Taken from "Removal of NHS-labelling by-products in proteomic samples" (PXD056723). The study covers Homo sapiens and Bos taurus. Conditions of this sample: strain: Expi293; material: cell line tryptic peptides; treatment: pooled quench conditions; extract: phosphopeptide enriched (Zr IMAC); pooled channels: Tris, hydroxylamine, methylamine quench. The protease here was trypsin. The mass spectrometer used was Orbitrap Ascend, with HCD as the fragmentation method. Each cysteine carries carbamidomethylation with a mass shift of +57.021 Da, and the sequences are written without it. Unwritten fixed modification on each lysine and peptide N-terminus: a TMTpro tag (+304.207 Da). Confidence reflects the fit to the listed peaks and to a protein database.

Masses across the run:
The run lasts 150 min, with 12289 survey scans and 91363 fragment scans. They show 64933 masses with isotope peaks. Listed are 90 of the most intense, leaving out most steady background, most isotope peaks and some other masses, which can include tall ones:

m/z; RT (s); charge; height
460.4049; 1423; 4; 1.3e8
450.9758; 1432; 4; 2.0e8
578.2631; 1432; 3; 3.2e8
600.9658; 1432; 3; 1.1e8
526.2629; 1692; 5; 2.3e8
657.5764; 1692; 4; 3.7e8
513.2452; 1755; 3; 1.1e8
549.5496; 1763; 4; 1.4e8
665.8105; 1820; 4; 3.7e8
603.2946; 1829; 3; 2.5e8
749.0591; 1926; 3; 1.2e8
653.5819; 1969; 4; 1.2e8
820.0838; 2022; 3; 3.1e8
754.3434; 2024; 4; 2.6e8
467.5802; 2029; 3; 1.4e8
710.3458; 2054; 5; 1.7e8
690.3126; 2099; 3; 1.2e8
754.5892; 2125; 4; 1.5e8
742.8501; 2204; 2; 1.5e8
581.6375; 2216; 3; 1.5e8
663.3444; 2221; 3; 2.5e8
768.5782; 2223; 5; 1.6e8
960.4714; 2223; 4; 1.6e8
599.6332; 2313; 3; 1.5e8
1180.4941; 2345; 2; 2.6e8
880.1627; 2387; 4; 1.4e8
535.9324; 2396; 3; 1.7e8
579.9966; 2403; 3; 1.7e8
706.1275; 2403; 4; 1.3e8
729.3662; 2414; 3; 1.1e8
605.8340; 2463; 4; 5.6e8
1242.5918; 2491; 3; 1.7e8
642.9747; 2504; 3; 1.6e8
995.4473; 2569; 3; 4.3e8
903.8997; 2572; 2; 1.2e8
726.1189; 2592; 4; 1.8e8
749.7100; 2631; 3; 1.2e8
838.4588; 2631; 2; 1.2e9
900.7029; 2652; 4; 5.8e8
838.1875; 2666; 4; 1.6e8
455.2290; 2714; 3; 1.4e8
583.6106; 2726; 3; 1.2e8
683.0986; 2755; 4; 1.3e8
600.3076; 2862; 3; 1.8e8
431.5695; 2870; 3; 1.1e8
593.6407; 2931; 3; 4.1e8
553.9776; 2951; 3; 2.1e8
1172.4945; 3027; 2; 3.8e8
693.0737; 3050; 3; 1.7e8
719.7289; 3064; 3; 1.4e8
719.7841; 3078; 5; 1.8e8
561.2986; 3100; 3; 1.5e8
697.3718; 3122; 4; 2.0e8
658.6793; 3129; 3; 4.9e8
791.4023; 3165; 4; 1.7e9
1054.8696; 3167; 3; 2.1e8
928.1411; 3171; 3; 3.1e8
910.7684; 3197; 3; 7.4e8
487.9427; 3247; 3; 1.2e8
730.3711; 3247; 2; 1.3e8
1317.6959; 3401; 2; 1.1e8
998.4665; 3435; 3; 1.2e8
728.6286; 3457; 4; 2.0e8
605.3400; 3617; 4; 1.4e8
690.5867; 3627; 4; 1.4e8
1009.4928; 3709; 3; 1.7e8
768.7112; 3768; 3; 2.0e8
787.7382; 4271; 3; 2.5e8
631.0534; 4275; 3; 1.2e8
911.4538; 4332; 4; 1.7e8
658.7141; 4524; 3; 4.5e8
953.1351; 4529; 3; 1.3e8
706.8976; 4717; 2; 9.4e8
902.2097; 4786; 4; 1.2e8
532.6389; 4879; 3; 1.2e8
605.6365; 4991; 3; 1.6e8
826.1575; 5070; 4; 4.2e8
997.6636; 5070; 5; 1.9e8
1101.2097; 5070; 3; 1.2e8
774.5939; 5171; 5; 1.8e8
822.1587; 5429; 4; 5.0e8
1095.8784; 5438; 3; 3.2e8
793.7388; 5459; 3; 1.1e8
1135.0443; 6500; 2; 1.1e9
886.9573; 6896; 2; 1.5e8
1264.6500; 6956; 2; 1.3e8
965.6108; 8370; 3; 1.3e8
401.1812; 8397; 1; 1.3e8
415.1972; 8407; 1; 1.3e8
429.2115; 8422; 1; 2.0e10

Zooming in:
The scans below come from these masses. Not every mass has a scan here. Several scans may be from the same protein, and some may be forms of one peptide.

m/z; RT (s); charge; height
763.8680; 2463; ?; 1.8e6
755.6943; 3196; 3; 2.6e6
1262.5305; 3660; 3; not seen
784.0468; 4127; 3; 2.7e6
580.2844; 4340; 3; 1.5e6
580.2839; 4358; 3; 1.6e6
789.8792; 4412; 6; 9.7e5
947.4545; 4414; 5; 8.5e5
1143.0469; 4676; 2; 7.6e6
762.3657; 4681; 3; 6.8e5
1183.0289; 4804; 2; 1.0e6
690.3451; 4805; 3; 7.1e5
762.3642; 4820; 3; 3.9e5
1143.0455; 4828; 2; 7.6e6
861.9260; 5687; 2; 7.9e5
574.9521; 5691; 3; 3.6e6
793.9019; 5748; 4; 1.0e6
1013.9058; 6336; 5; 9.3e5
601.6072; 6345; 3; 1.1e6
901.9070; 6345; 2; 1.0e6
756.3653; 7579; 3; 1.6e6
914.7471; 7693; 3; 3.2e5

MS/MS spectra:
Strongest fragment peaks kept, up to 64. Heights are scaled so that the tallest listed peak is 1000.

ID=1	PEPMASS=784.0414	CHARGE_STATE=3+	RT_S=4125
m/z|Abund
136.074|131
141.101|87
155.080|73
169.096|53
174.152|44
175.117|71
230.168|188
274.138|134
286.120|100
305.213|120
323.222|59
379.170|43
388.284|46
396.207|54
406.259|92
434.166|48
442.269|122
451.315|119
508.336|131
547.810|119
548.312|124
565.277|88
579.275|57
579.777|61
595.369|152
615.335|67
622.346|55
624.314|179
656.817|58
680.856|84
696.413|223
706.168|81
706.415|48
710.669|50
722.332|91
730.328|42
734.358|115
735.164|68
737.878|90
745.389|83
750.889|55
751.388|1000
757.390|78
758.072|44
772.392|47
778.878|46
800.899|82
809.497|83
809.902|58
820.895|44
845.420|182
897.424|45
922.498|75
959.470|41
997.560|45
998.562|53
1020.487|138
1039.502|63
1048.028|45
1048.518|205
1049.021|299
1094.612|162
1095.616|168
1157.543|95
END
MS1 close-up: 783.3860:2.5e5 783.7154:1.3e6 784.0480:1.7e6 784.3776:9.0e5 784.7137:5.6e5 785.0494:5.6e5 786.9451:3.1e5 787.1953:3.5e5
Top hit: unidentified

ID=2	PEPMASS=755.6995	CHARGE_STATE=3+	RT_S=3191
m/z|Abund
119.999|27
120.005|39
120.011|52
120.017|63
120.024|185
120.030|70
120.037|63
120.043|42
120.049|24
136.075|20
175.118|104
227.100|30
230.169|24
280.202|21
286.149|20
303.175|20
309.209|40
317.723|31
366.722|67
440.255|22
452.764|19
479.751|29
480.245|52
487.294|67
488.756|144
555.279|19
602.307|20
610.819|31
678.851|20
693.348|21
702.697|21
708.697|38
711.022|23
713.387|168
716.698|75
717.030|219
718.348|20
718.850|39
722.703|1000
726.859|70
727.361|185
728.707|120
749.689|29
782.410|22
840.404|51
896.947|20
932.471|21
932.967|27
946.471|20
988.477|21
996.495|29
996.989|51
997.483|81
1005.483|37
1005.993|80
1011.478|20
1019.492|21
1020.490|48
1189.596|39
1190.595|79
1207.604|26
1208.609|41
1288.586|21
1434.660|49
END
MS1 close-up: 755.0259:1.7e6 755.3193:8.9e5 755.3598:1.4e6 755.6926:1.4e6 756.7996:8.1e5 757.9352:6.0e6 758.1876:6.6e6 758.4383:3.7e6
Top hit: SM[Oxidation]SSFVMTSVVAFPSDPR
Probability correct: 30%
Lower-ranked matches: CSLQREDSGAGPGTRDVVG (confidence 10%)
The fragments do not clearly separate these candidates.
Source protein: Suppressor of tumorigenicity 14 protein homolog (ST14, Q0IIH7, Bos taurus), if the peptide is right
Peak annotations (first sequence): 175.118 y1, 286.149 y5(2+), 718.348 y6

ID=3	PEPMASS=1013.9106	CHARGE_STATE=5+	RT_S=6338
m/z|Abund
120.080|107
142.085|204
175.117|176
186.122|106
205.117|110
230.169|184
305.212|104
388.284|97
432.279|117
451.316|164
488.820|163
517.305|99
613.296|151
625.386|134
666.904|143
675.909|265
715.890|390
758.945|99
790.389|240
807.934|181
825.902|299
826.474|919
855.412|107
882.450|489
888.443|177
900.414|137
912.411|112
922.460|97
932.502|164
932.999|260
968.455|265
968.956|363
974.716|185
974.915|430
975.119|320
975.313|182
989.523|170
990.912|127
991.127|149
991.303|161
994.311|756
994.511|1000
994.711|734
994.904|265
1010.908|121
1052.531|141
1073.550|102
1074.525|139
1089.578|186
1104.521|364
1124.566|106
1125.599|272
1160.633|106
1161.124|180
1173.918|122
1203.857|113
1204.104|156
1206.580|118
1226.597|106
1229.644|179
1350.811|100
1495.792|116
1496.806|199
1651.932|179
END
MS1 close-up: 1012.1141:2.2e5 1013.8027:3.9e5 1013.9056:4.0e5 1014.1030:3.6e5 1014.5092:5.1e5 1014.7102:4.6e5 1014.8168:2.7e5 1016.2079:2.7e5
Top hit: KGS[Phospho]LSSVTPS[Phospho]PTPENEDLHAATVNPDPSLKEFEGATLR selected as M+1
Probability correct: 75%
Source protein: Isoform 2 of Amyloid beta precursor protein binding family B member 2 (APBB2, Q92870-2), if the peptide is right
Peak annotations: 175.117 y1, 517.305 y5, 922.460 y8, 1651.932 y12, 826.474 y12(2+), 932.502 y14(2+), 989.523 y15(2+), 1089.578 y17(2+), 1160.633 y19(2+), 1173.918 y29(3+), 186.122 y3-H2O(2+), 432.279 b3-H3PO4(2+), 488.820 b4-H3PO4(2+), 625.386 b7-H3PO4(2+), 1350.811 b8-H3PO4, 675.909 b8-H3PO4(2+), 715.890 b8-H2O(2+), 807.934 b10-H3PO4(2+), 120.080 Imm-F, 305.212 tag ion, 932.999 y14(2+)+i, 1161.124 y19(2+)+i

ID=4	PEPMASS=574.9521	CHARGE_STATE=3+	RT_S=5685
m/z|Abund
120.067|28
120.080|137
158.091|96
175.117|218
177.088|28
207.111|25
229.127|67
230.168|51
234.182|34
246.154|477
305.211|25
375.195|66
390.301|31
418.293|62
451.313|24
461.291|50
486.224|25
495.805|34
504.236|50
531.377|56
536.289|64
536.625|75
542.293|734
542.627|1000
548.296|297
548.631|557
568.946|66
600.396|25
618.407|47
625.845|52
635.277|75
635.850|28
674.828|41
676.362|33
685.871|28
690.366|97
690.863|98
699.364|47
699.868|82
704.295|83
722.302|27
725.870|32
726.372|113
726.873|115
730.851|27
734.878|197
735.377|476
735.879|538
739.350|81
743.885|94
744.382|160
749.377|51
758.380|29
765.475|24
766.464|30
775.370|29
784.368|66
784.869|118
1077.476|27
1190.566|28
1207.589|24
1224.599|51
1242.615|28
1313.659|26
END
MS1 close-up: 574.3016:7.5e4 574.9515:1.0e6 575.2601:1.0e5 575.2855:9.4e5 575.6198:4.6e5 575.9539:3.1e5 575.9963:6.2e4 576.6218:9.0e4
Top hit: LLSFRS[Phospho]MEEAR
Probability correct: 99%
Source protein: Zinc finger ZZ-type and EF-hand domain-containing protein 1 (ZZEF1, O43149)
Peak annotations: 175.117 y1, 246.154 y2, 375.195 y3, 504.236 y4, 635.277 y5, 418.293 b1, 531.377 b2, 618.407 b3, 765.475 b4, 461.291 b5(2+), 674.828 b8(2+), 739.350 b9(2+), 158.091 y1-NH3, 229.127 y2-NH3, 486.224 y4-H2O, 704.295 y6-H3PO4, 600.396 b3-H2O, 495.805 b6-H3PO4(2+), 625.845 b8-H3PO4(2+), 690.366 b9-H3PO4(2+), 390.301 a1, 542.293 precursor-H3PO4(3+), 568.946 precursor-H2O(3+), 120.080 Imm-F, 305.211 tag ion, 542.627 precursor-H3PO4(3+)+i, 690.863 b9-H3PO4(2+)+i

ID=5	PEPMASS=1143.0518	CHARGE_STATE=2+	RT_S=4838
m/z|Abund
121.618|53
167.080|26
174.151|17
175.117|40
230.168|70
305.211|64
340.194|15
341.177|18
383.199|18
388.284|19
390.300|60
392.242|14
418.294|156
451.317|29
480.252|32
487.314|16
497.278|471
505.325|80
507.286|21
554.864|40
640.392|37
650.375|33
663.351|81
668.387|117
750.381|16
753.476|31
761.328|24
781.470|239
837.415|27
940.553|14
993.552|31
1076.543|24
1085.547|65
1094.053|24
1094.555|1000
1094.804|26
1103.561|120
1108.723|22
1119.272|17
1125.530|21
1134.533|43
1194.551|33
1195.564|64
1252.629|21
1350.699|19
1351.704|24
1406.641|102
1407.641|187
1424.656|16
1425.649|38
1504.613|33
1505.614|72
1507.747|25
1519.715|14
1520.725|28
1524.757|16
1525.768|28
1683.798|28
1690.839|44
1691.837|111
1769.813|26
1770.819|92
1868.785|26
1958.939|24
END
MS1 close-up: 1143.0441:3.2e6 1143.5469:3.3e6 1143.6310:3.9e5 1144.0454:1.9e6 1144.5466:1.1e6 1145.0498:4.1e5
Top hit: ISYIPDEEVSSPS[Phospho]PPQR
Probability correct: 99%
Source protein: Insulin-like growth factor 2 mRNA-binding protein 2 (IGF2BP2, Q9Y6M1)
Peak annotations: 175.117 y1, 497.278 y4, 761.328 y6, 1504.613 y13, 418.294 b1, 505.325 b2, 668.387 b3, 781.470 b4, 993.552 b6, 1350.699 b9, 1524.757 b11, 383.199 y3-NH3, 480.252 y4-NH3, 663.351 y6-H3PO4, 750.381 y7-H3PO4, 837.415 y8-H3PO4, 1406.641 y13-H3PO4, 1519.715 y14-H3PO4, 1769.813 y16-H3PO4, 487.314 b2-H2O, 650.375 b3-H2O, 1690.839 b13-H3PO4, 390.300 a1, 640.392 a3, 753.476 a4, 1094.053 precursor-H3PO4(2+), 1134.533 precursor-NH3(2+), 305.211 tag ion, 1351.704 b9+i, 1525.768 b11+i

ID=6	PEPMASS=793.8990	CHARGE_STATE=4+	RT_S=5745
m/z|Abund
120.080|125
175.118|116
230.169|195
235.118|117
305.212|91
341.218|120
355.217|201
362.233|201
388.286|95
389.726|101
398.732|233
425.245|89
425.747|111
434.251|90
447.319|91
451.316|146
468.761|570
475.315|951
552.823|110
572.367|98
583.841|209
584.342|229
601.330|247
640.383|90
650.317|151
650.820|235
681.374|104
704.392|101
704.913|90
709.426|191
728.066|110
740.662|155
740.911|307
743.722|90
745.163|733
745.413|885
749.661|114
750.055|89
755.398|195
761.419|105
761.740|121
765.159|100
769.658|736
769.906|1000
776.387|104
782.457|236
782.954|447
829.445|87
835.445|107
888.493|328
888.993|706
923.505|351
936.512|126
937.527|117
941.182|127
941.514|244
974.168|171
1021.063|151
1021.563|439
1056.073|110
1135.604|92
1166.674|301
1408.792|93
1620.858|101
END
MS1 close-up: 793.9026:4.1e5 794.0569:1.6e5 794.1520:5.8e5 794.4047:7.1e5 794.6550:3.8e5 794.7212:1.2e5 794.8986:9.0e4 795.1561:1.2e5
Top hit: GIPHSAS[Phospho]PVS[Phospho]PDGVQIPLKEYGR
Probability correct: 80%
Lower-ranked matches: GIPHS[Phospho]ASPVS[Phospho]PDGVQIPLKEYGR (confidence 20%)
These differ only in where the modification sits.
Source protein: Inactive rhomboid protein 2 (RHBDF2, Q6PJF5)
Peak annotations (first sequence): 175.118 y1, 1166.674 y7, 583.841 y7(2+), 640.383 y8(2+), 782.457 y11(2+), 888.493 y13(2+), 362.233 b1, 475.315 b2, 572.367 b3, 709.426 b4, 355.217 b4(2+), 398.732 b5(2+), 434.251 b6(2+), 1021.063 y16-H3PO4(2+), 389.726 b5-H2O(2+), 425.245 b6-H2O(2+), 936.512 b7-H3PO4, 468.761 b7-H3PO4(2+), 650.317 b10-H3PO4(2+), 447.319 a2, 341.218 internal VQI, 305.212 tag ion, 584.342 y7(2+)+i, 650.820 b10-H3PO4(2+)+i

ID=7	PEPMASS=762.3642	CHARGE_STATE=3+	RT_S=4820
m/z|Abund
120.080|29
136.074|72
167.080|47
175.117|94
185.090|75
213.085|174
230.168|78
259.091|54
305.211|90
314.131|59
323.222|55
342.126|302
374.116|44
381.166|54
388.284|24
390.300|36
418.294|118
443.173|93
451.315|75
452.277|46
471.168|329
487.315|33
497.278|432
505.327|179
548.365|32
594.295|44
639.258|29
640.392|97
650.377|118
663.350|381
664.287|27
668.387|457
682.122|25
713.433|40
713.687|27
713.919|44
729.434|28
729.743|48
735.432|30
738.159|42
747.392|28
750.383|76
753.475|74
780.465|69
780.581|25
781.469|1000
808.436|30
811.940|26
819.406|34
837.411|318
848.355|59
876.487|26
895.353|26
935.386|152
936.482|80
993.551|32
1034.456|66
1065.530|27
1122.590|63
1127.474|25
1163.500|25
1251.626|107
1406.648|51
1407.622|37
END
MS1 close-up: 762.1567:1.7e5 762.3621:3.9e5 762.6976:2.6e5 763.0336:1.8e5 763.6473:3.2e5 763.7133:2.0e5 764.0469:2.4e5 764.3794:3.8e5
The same neutral mass as scan 5, at another charge and at about the same time. The peaks in common include scan 5's b1, b2, b3, b4, b6, y1 and y4.
Top hit: ISYIPDEEVSSPS[Phospho]PPQR
Probability correct: 99%
Source protein: Insulin-like growth factor 2 mRNA-binding protein 2 (IGF2BP2, Q9Y6M1)
Peak annotations: 175.117 y1, 497.278 y4, 381.166 y6(2+), 848.355 y7, 935.386 y8, 1034.456 y9, 1163.500 y10, 418.294 b1, 505.327 b2, 668.387 b3, 781.469 b4, 993.551 b6, 1122.590 b7, 1251.626 b8, 663.350 y6-H3PO4, 750.383 y7-H3PO4, 837.411 y8-H3PO4, 936.482 y9-H3PO4, 1065.530 y10-H3PO4, 1406.648 y13-H3PO4, 487.315 b2-H2O, 650.377 b3-H2O, 390.300 a1, 640.392 a3, 753.475 a4, 167.080 internal SP-H2O, 185.090 internal SP, 213.085 internal PD, 259.091 internal EE, 342.126 internal PDE, 374.116 internal DEE, 471.168 internal PDEE, 136.074 Imm-Y, 305.211 tag ion

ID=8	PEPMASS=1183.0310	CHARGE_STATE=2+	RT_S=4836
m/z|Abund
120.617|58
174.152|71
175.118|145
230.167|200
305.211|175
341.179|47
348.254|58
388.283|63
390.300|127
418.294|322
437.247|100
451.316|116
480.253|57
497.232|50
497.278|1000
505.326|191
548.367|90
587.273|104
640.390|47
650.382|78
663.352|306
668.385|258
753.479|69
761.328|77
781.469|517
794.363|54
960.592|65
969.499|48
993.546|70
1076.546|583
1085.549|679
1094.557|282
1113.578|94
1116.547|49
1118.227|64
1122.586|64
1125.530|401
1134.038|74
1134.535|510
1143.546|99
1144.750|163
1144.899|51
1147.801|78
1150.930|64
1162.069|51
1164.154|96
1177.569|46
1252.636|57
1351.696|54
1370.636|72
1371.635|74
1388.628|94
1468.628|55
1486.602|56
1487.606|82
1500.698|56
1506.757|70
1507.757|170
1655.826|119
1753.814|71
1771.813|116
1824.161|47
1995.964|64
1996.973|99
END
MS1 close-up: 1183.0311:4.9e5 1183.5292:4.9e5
Relative to scan 5, the neutral mass is about 79.96 Da heavier. Recurring here: scan 5's b1, b2, b3, b4, b6, y1, y4 and y6.
Top hit: ISYIPDEEVSS[Phospho]PS[Phospho]PPQR
Probability correct: 85%
Lower-ranked matches: ISYIPDEEVS[Phospho]SPS[Phospho]PPQR (confidence 10%)
These differ only in where the modification sits.
Source protein: Insulin-like growth factor 2 mRNA-binding protein 2 (IGF2BP2, Q9Y6M1)
Peak annotations (first sequence): 175.118 y1, 497.278 y4, 761.328 y6, 418.294 b1, 505.326 b2, 668.385 b3, 781.469 b4, 993.546 b6, 1122.586 b7, 480.253 y4-NH3, 663.352 y6-H3PO4, 1486.602 y13-H3PO4, 650.382 b3-H2O, 1506.757 b11-H3PO4, 390.300 a1, 640.390 a3, 753.479 a4, 1134.038 precursor-H3PO4(2+), 305.211 tag ion, 1487.606 y13-H3PO4+i

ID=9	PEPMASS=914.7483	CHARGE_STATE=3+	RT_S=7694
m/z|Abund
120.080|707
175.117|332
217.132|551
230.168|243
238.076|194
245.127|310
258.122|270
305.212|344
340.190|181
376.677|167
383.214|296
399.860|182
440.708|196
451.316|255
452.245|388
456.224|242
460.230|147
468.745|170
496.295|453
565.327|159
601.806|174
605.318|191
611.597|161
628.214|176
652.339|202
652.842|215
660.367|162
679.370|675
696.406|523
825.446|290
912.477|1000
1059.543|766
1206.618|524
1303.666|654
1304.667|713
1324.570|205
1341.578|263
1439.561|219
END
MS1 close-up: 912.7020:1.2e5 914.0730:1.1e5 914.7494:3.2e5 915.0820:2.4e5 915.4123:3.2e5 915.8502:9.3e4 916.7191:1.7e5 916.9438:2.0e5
Top hit: M[Oxidation]LNSS[Phospho]FEDDPFFSESILAHR
Probability correct: 50%
Lower-ranked matches: M[Oxidation]LNS[Phospho]SFEDDPFFSESILAHR (confidence 50%)
These differ only in where the modification sits.
Source protein: Myeloid leukemia factor 1 (MLF1, P58340)
Peak annotations (first sequence): 175.117 y1, 383.214 y3, 496.295 y4, 696.406 y6, 825.446 y7, 912.477 y8, 1059.543 y9, 1206.618 y10, 1303.666 y11, 652.339 y11(2+), 452.245 b1, 565.327 b2, 679.370 b3, 1439.561 b9, 340.190 y6-NH3(2+), 1341.578 b9-H3PO4, 217.132 internal PF-CO, 245.127 internal PF, 120.080 Imm-F, 305.212 tag ion, 652.842 y11(2+)+i, 1304.667 y11+i

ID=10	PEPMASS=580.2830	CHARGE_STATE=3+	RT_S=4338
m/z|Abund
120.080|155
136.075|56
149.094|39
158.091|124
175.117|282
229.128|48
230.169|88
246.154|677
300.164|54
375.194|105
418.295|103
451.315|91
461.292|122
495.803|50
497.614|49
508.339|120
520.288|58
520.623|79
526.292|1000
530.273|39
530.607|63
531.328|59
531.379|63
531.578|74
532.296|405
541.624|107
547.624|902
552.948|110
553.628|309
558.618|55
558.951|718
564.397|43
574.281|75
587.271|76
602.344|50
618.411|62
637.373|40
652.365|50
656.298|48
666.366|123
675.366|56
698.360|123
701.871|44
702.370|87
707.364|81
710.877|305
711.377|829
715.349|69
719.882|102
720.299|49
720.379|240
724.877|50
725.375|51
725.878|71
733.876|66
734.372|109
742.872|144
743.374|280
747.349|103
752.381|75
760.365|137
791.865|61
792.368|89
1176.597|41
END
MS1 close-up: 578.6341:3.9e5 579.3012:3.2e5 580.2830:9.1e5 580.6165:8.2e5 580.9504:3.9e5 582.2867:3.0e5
Against scan 4, the neutral mass is about 15.99 Da heavier. The peaks in common include that scan's b1, b2, b3, b5(2+), y1, y2 and y3. Moved by the same mass, divided by the ion's charge: scan 4's b9(2+) to 747.349.
Top hit: LLSFRS[Phospho]M[Oxidation]EEAR
Probability correct: 99%
Source protein: Zinc finger ZZ-type and EF-hand domain-containing protein 1 (ZZEF1, O43149)
Peak annotations: 175.117 y1, 246.154 y2, 375.194 y3, 418.295 b1, 531.379 b2, 618.411 b3, 461.292 b5(2+), 747.349 b9(2+), 158.091 y1-NH3, 229.128 y2-NH3, 587.271 y5-CH4SO, 720.299 y6-H3PO4, 495.803 b6-H3PO4(2+), 698.360 b9-H3PO4(2+), 733.876 b10-H3PO4(2+), 547.624 precursor-H3PO4(3+), 558.951 precursor-CH4SO(3+), 574.281 precursor-H2O(3+), 120.080 Imm-F, 734.372 b10-H3PO4(2+)+i

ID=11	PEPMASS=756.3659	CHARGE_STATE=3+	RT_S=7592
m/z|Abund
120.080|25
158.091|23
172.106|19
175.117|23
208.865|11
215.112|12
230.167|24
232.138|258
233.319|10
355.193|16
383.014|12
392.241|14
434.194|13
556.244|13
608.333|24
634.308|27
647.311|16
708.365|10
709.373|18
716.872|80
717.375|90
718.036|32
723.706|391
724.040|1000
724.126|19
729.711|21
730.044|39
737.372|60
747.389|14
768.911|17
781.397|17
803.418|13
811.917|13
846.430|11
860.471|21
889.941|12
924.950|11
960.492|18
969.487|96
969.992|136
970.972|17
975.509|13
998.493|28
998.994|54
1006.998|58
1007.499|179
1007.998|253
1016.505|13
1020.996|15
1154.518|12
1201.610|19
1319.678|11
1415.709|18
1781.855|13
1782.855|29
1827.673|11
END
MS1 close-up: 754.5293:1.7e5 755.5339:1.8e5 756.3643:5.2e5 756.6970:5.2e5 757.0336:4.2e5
Top hit: SFS[Phospho]EPFGRDLLSISDGR
Probability correct: 95%
Source protein: Myeloid leukemia factor 1 (MLF1, P58340)
Peak annotations: 175.117 y1, 232.138 y2, 434.194 y4, 634.308 y6, 747.389 y7, 860.471 y8, 975.509 y9, 716.872 y13(2+), 781.397 y14(2+), 392.241 b1, 158.091 y1-NH3, 215.112 y2-NH3, 1415.709 y13-NH3, 708.365 y13-NH3(2+), 608.333 b3-H3PO4, 737.372 b4-H3PO4, 811.917 b12-H3PO4(2+), 969.487 b15-H3PO4(2+), 723.706 precursor-H3PO4(3+), 120.080 Imm-F, 717.375 y13(2+)+i, 724.040 precursor-H3PO4(3+)+i, 969.992 b15-H3PO4(2+)+i

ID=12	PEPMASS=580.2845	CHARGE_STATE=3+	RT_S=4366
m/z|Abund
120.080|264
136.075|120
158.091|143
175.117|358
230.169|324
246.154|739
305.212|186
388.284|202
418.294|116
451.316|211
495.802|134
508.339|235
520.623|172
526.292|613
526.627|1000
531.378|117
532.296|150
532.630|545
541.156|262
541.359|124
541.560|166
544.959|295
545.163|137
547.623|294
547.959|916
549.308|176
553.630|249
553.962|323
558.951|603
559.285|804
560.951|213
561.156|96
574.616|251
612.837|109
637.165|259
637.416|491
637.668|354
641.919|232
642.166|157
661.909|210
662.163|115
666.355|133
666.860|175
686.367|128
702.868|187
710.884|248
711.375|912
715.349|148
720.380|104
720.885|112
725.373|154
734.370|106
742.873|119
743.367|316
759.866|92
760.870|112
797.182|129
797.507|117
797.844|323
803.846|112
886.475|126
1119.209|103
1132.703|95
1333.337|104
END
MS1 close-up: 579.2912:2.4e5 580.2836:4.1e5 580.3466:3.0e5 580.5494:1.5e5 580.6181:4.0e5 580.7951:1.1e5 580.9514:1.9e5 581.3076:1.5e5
The same precursor as scan 10 and at about the same time. Shared peaks include that scan's b1, b2, y1 and y2.
Top hit: LLSFRS[Phospho]M[Oxidation]EEAR
Probability correct: 60%
Lower-ranked matches: LLS[Phospho]FRSM[Oxidation]EEAR (confidence 30%)
These differ only in where the modification sits.
Source protein: Zinc finger ZZ-type and EF-hand domain-containing protein 1 (ZZEF1, O43149)
Peak annotations (first sequence): 175.117 y1, 246.154 y2, 418.294 b1, 531.378 b2, 158.091 y1-NH3, 495.802 b6-H3PO4(2+), 547.623 precursor-H3PO4(3+), 574.616 precursor-NH3(3+), 120.080 Imm-F, 305.212 tag ion

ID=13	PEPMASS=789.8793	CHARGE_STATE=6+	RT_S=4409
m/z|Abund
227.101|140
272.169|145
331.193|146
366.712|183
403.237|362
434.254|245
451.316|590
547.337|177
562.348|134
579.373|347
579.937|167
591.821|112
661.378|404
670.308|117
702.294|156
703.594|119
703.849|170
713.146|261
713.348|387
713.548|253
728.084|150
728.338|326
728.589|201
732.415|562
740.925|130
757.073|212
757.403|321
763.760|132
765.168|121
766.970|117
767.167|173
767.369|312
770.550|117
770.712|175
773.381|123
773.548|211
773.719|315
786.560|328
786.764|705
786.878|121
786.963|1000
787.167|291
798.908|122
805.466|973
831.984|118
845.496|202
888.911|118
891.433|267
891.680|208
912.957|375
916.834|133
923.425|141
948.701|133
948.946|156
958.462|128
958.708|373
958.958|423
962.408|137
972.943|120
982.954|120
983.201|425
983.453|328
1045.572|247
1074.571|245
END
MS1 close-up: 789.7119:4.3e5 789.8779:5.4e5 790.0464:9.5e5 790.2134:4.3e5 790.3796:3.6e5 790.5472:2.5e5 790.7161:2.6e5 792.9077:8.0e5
Top hit: EINALAEHGDLELDERGDREEEVERPVSS[Phospho]PGDPEQK selected as M+1
Probability correct: 70%
Lower-ranked matches: EINALAEHGDLELDERGDREEEVERPVS[Phospho]SPGDPEQK selected as M+1 (confidence 20%)
These differ only in where the modification sits.
Source protein: Zinc finger ZZ-type and EF-hand domain-containing protein 1 (ZZEF1, O43149)
Peak annotations (first sequence): 451.316 y1, 579.373 y2, 805.466 y4, 403.237 y4(2+), 1074.571 y7, 434.254 b1, 547.337 b2, 661.378 b3, 732.415 b4, 845.496 b5, 1045.572 b7, 591.821 b8(2+), 798.908 b12(2+), 912.957 b14(2+), 562.348 y2-NH3, 773.381 precursor-H3PO4(6+), 786.878 precursor-NH3(6+), 773.548 precursor-H3PO4(6+)+i, 773.719 precursor-H3PO4(6+)+2i

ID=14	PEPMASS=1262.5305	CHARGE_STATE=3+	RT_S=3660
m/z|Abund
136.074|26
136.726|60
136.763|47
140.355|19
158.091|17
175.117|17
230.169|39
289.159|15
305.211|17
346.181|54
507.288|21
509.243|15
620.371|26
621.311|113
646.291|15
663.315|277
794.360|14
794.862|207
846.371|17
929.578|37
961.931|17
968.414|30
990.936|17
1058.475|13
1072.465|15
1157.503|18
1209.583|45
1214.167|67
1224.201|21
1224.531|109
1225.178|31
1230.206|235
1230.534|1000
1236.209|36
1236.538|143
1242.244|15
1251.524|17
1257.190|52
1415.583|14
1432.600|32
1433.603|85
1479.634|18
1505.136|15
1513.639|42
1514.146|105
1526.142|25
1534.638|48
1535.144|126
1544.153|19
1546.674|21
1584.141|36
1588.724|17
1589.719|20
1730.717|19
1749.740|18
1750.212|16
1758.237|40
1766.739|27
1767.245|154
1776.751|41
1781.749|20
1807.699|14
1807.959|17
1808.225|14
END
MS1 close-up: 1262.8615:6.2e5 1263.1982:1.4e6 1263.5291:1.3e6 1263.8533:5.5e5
Top hit: unassigned

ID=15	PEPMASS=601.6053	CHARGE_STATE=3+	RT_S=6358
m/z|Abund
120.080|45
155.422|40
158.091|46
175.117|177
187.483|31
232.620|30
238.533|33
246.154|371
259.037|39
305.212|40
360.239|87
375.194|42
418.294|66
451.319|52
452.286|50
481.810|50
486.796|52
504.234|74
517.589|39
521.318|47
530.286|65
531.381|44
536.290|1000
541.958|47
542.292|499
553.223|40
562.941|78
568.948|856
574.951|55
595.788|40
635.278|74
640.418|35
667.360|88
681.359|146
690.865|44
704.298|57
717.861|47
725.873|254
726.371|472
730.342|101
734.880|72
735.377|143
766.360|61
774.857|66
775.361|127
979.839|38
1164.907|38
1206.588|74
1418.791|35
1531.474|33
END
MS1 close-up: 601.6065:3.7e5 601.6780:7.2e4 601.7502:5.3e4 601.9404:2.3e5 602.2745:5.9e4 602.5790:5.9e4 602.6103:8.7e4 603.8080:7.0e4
Relative to scan 4, the neutral mass is about 79.96 Da heavier. Shared peaks include scan 4's b1, b2, y1, y2, y3, y4 and y5.
Top hit: LLS[Phospho]FRS[Phospho]MEEAR
Probability correct: 99%
Source protein: Zinc finger ZZ-type and EF-hand domain-containing protein 1 (ZZEF1, O43149)
Peak annotations: 175.117 y1, 246.154 y2, 375.194 y3, 504.234 y4, 635.278 y5, 553.223 y8(2+), 418.294 b1, 531.381 b2, 158.091 y1-NH3, 704.298 y6-H3PO4, 452.286 b5-H3PO4(2+), 730.342 b9-H3PO4(2+), 568.948 precursor-H3PO4(3+), 120.080 Imm-F, 305.212 tag ion

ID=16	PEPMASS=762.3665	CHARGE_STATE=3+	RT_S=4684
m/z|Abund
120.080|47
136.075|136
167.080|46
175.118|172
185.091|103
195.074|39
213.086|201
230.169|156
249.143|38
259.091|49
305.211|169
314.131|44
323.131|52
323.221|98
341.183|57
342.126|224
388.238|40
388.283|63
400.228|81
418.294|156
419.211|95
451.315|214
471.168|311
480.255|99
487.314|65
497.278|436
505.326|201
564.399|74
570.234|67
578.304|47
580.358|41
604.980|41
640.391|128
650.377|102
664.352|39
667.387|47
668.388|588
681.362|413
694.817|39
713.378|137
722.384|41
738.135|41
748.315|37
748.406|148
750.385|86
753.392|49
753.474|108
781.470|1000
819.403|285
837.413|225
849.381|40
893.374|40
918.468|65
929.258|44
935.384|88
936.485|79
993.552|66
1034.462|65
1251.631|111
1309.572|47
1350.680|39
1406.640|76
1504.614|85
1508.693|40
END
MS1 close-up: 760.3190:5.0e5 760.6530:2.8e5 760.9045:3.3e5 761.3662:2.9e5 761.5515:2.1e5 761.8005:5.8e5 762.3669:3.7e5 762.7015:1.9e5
The same precursor as scan 7, but 2 min earlier. A modification may sit on another residue here, which would move the fragments between the two sites. The peaks in common include scan 7's b3, b4, b6, b8, y1, y4, y8 and y9.
Top hit: ISYIPDEEVSS[Phospho]PSPPQR
Probability correct: 98%
Source protein: Insulin-like growth factor 2 mRNA-binding protein 2 (IGF2BP2, Q9Y6M1)
Peak annotations: 175.118 y1, 400.228 y3, 497.278 y4, 249.143 y4(2+), 681.362 y6, 341.183 y6(2+), 935.384 y8, 1034.462 y9, 1504.614 y13, 418.294 b1, 505.326 b2, 668.388 b3, 781.470 b4, 993.552 b6, 1251.631 b8, 480.255 y4-NH3, 750.385 y7-H3PO4, 837.413 y8-H3PO4, 419.211 y8-H3PO4(2+), 936.485 y9-H3PO4, 1406.640 y13-H3PO4, 487.314 b2-H2O, 650.377 b3-H2O, 640.391 a3, 753.474 a4, 167.080 internal PS-H2O, 185.091 internal PS, 213.086 internal PD, 259.091 internal EE, 342.126 internal PDE, 471.168 internal PDEE, 570.234 internal PDEEV, 136.075 Imm-Y, 305.211 tag ion

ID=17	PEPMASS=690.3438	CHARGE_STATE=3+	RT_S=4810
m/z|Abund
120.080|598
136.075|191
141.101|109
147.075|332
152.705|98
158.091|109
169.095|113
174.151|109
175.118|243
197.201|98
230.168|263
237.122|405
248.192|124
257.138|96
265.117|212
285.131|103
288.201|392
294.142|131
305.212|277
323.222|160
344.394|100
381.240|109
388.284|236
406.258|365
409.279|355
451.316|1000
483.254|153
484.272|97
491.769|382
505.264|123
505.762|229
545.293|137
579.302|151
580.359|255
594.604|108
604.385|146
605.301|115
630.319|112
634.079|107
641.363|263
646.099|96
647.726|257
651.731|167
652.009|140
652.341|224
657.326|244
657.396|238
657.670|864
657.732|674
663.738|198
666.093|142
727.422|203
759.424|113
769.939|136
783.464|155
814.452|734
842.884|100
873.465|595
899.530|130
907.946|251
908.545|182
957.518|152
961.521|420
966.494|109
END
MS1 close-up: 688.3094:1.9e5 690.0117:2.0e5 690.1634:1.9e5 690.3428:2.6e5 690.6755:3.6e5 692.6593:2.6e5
Top hit: NGS[Phospho]LTNHFSFEK
Probability correct: 95%
Source protein: Trifunctional purine biosynthetic protein adenosine-3 (GART, P22102)
Peak annotations: 451.316 y1, 580.359 y2, 727.422 y3, 814.452 y4, 961.521 y5, 545.293 b3-H3PO4, 759.424 b5-H3PO4, 873.465 b6-H3PO4, 505.762 b7-H3PO4(2+), 579.302 b8-H3PO4(2+), 120.080 Imm-F, 305.212 tag ion

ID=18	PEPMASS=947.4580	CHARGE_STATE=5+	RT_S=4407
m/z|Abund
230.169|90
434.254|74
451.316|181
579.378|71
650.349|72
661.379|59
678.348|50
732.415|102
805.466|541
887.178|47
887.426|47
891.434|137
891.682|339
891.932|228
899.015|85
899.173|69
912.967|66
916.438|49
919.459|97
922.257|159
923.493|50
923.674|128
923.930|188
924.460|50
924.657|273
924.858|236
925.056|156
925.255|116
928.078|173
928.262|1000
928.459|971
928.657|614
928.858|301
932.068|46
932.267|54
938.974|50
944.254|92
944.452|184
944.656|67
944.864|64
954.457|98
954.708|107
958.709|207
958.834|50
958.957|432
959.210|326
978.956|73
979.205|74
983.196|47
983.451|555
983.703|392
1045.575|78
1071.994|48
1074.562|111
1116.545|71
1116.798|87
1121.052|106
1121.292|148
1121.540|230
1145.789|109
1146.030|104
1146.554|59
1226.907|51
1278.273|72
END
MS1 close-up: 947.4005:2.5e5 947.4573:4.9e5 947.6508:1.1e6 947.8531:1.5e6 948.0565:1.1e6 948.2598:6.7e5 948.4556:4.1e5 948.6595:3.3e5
Top hit: EINALAEHGDLELDERGDREEEVERPVSS[Phospho]PGDPEQK
Probability correct: 70%
Lower-ranked matches: EINALAEHGDLELDERGDREEEVERPVS[Phospho]SPGDPEQK (confidence 20%)
These differ only in where the modification sits.
Source protein: Zinc finger ZZ-type and EF-hand domain-containing protein 1 (ZZEF1, O43149)
Peak annotations (first sequence): 451.316 y1, 579.378 y2, 805.466 y4, 1074.562 y7, 434.254 b1, 661.379 b3, 732.415 b4, 1045.575 b7, 912.967 b14(2+)

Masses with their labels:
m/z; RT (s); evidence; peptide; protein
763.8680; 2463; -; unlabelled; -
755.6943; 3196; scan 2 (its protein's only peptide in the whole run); SM[Oxidation]SSFVMTSVVAFPSDPR (only a guess); ST14, if the peptide is right (rests on one peptide)
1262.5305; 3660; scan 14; unlabelled; -
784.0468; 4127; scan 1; unlabelled; -
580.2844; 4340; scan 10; LLSFRS[Phospho]M[Oxidation]EEAR; ZZEF1
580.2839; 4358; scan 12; LLSFRS[Phospho]M[Oxidation]EEAR (site uncertain); ZZEF1
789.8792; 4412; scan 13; EINALAEHGDLELDERGDREEEVERPVSS[Phospho]PGDPEQK selected as M+1 (site uncertain); ZZEF1
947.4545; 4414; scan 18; EINALAEHGDLELDERGDREEEVERPVSS[Phospho]PGDPEQK (site uncertain); ZZEF1
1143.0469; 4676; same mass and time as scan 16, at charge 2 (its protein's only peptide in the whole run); ISYIPDEEVSS[Phospho]PSPPQR; IGF2BP2 (rests on one peptide)
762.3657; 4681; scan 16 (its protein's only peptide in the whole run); ISYIPDEEVSS[Phospho]PSPPQR; IGF2BP2 (rests on one peptide)
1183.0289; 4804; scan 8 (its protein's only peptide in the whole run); ISYIPDEEVSS[Phospho]PS[Phospho]PPQR (site uncertain); IGF2BP2 (rests on one peptide)
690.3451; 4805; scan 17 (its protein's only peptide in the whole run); NGS[Phospho]LTNHFSFEK; GART (rests on one peptide)
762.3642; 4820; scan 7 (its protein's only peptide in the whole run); ISYIPDEEVSSPS[Phospho]PPQR; IGF2BP2 (rests on one peptide)
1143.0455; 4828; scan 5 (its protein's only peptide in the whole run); ISYIPDEEVSSPS[Phospho]PPQR; IGF2BP2 (rests on one peptide)
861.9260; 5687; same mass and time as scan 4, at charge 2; LLSFRS[Phospho]MEEAR; ZZEF1
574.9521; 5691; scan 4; LLSFRS[Phospho]MEEAR; ZZEF1
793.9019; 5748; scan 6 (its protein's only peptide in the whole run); GIPHSAS[Phospho]PVS[Phospho]PDGVQIPLKEYGR (site uncertain); RHBDF2 (rests on one peptide)
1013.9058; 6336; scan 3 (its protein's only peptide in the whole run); KGS[Phospho]LSSVTPS[Phospho]PTPENEDLHAATVNPDPSLKEFEGATLR selected as M+1 (uncertain); APBB2, if the peptide is right (rests on one peptide)
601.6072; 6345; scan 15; LLS[Phospho]FRS[Phospho]MEEAR; ZZEF1
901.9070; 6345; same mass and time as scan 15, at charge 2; LLS[Phospho]FRS[Phospho]MEEAR; ZZEF1
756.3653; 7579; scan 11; SFS[Phospho]EPFGRDLLSISDGR; MLF1
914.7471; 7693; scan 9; M[Oxidation]LNSS[Phospho]FEDDPFFSESILAHR (site uncertain); MLF1

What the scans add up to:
- Scans 4, 10, 12, 13, 15 and 18: 2 peptides of Zinc finger ZZ-type and EF-hand domain-containing protein 1 (ZZEF1, O43149). These scans cover residues 1535-1545 and 2416-2451 of its 2961 residues.
- Scans 9 and 11: 2 peptides of Myeloid leukemia factor 1 (MLF1, P58340). These scans cover residues 4-23 and 32-48 of its 268 residues.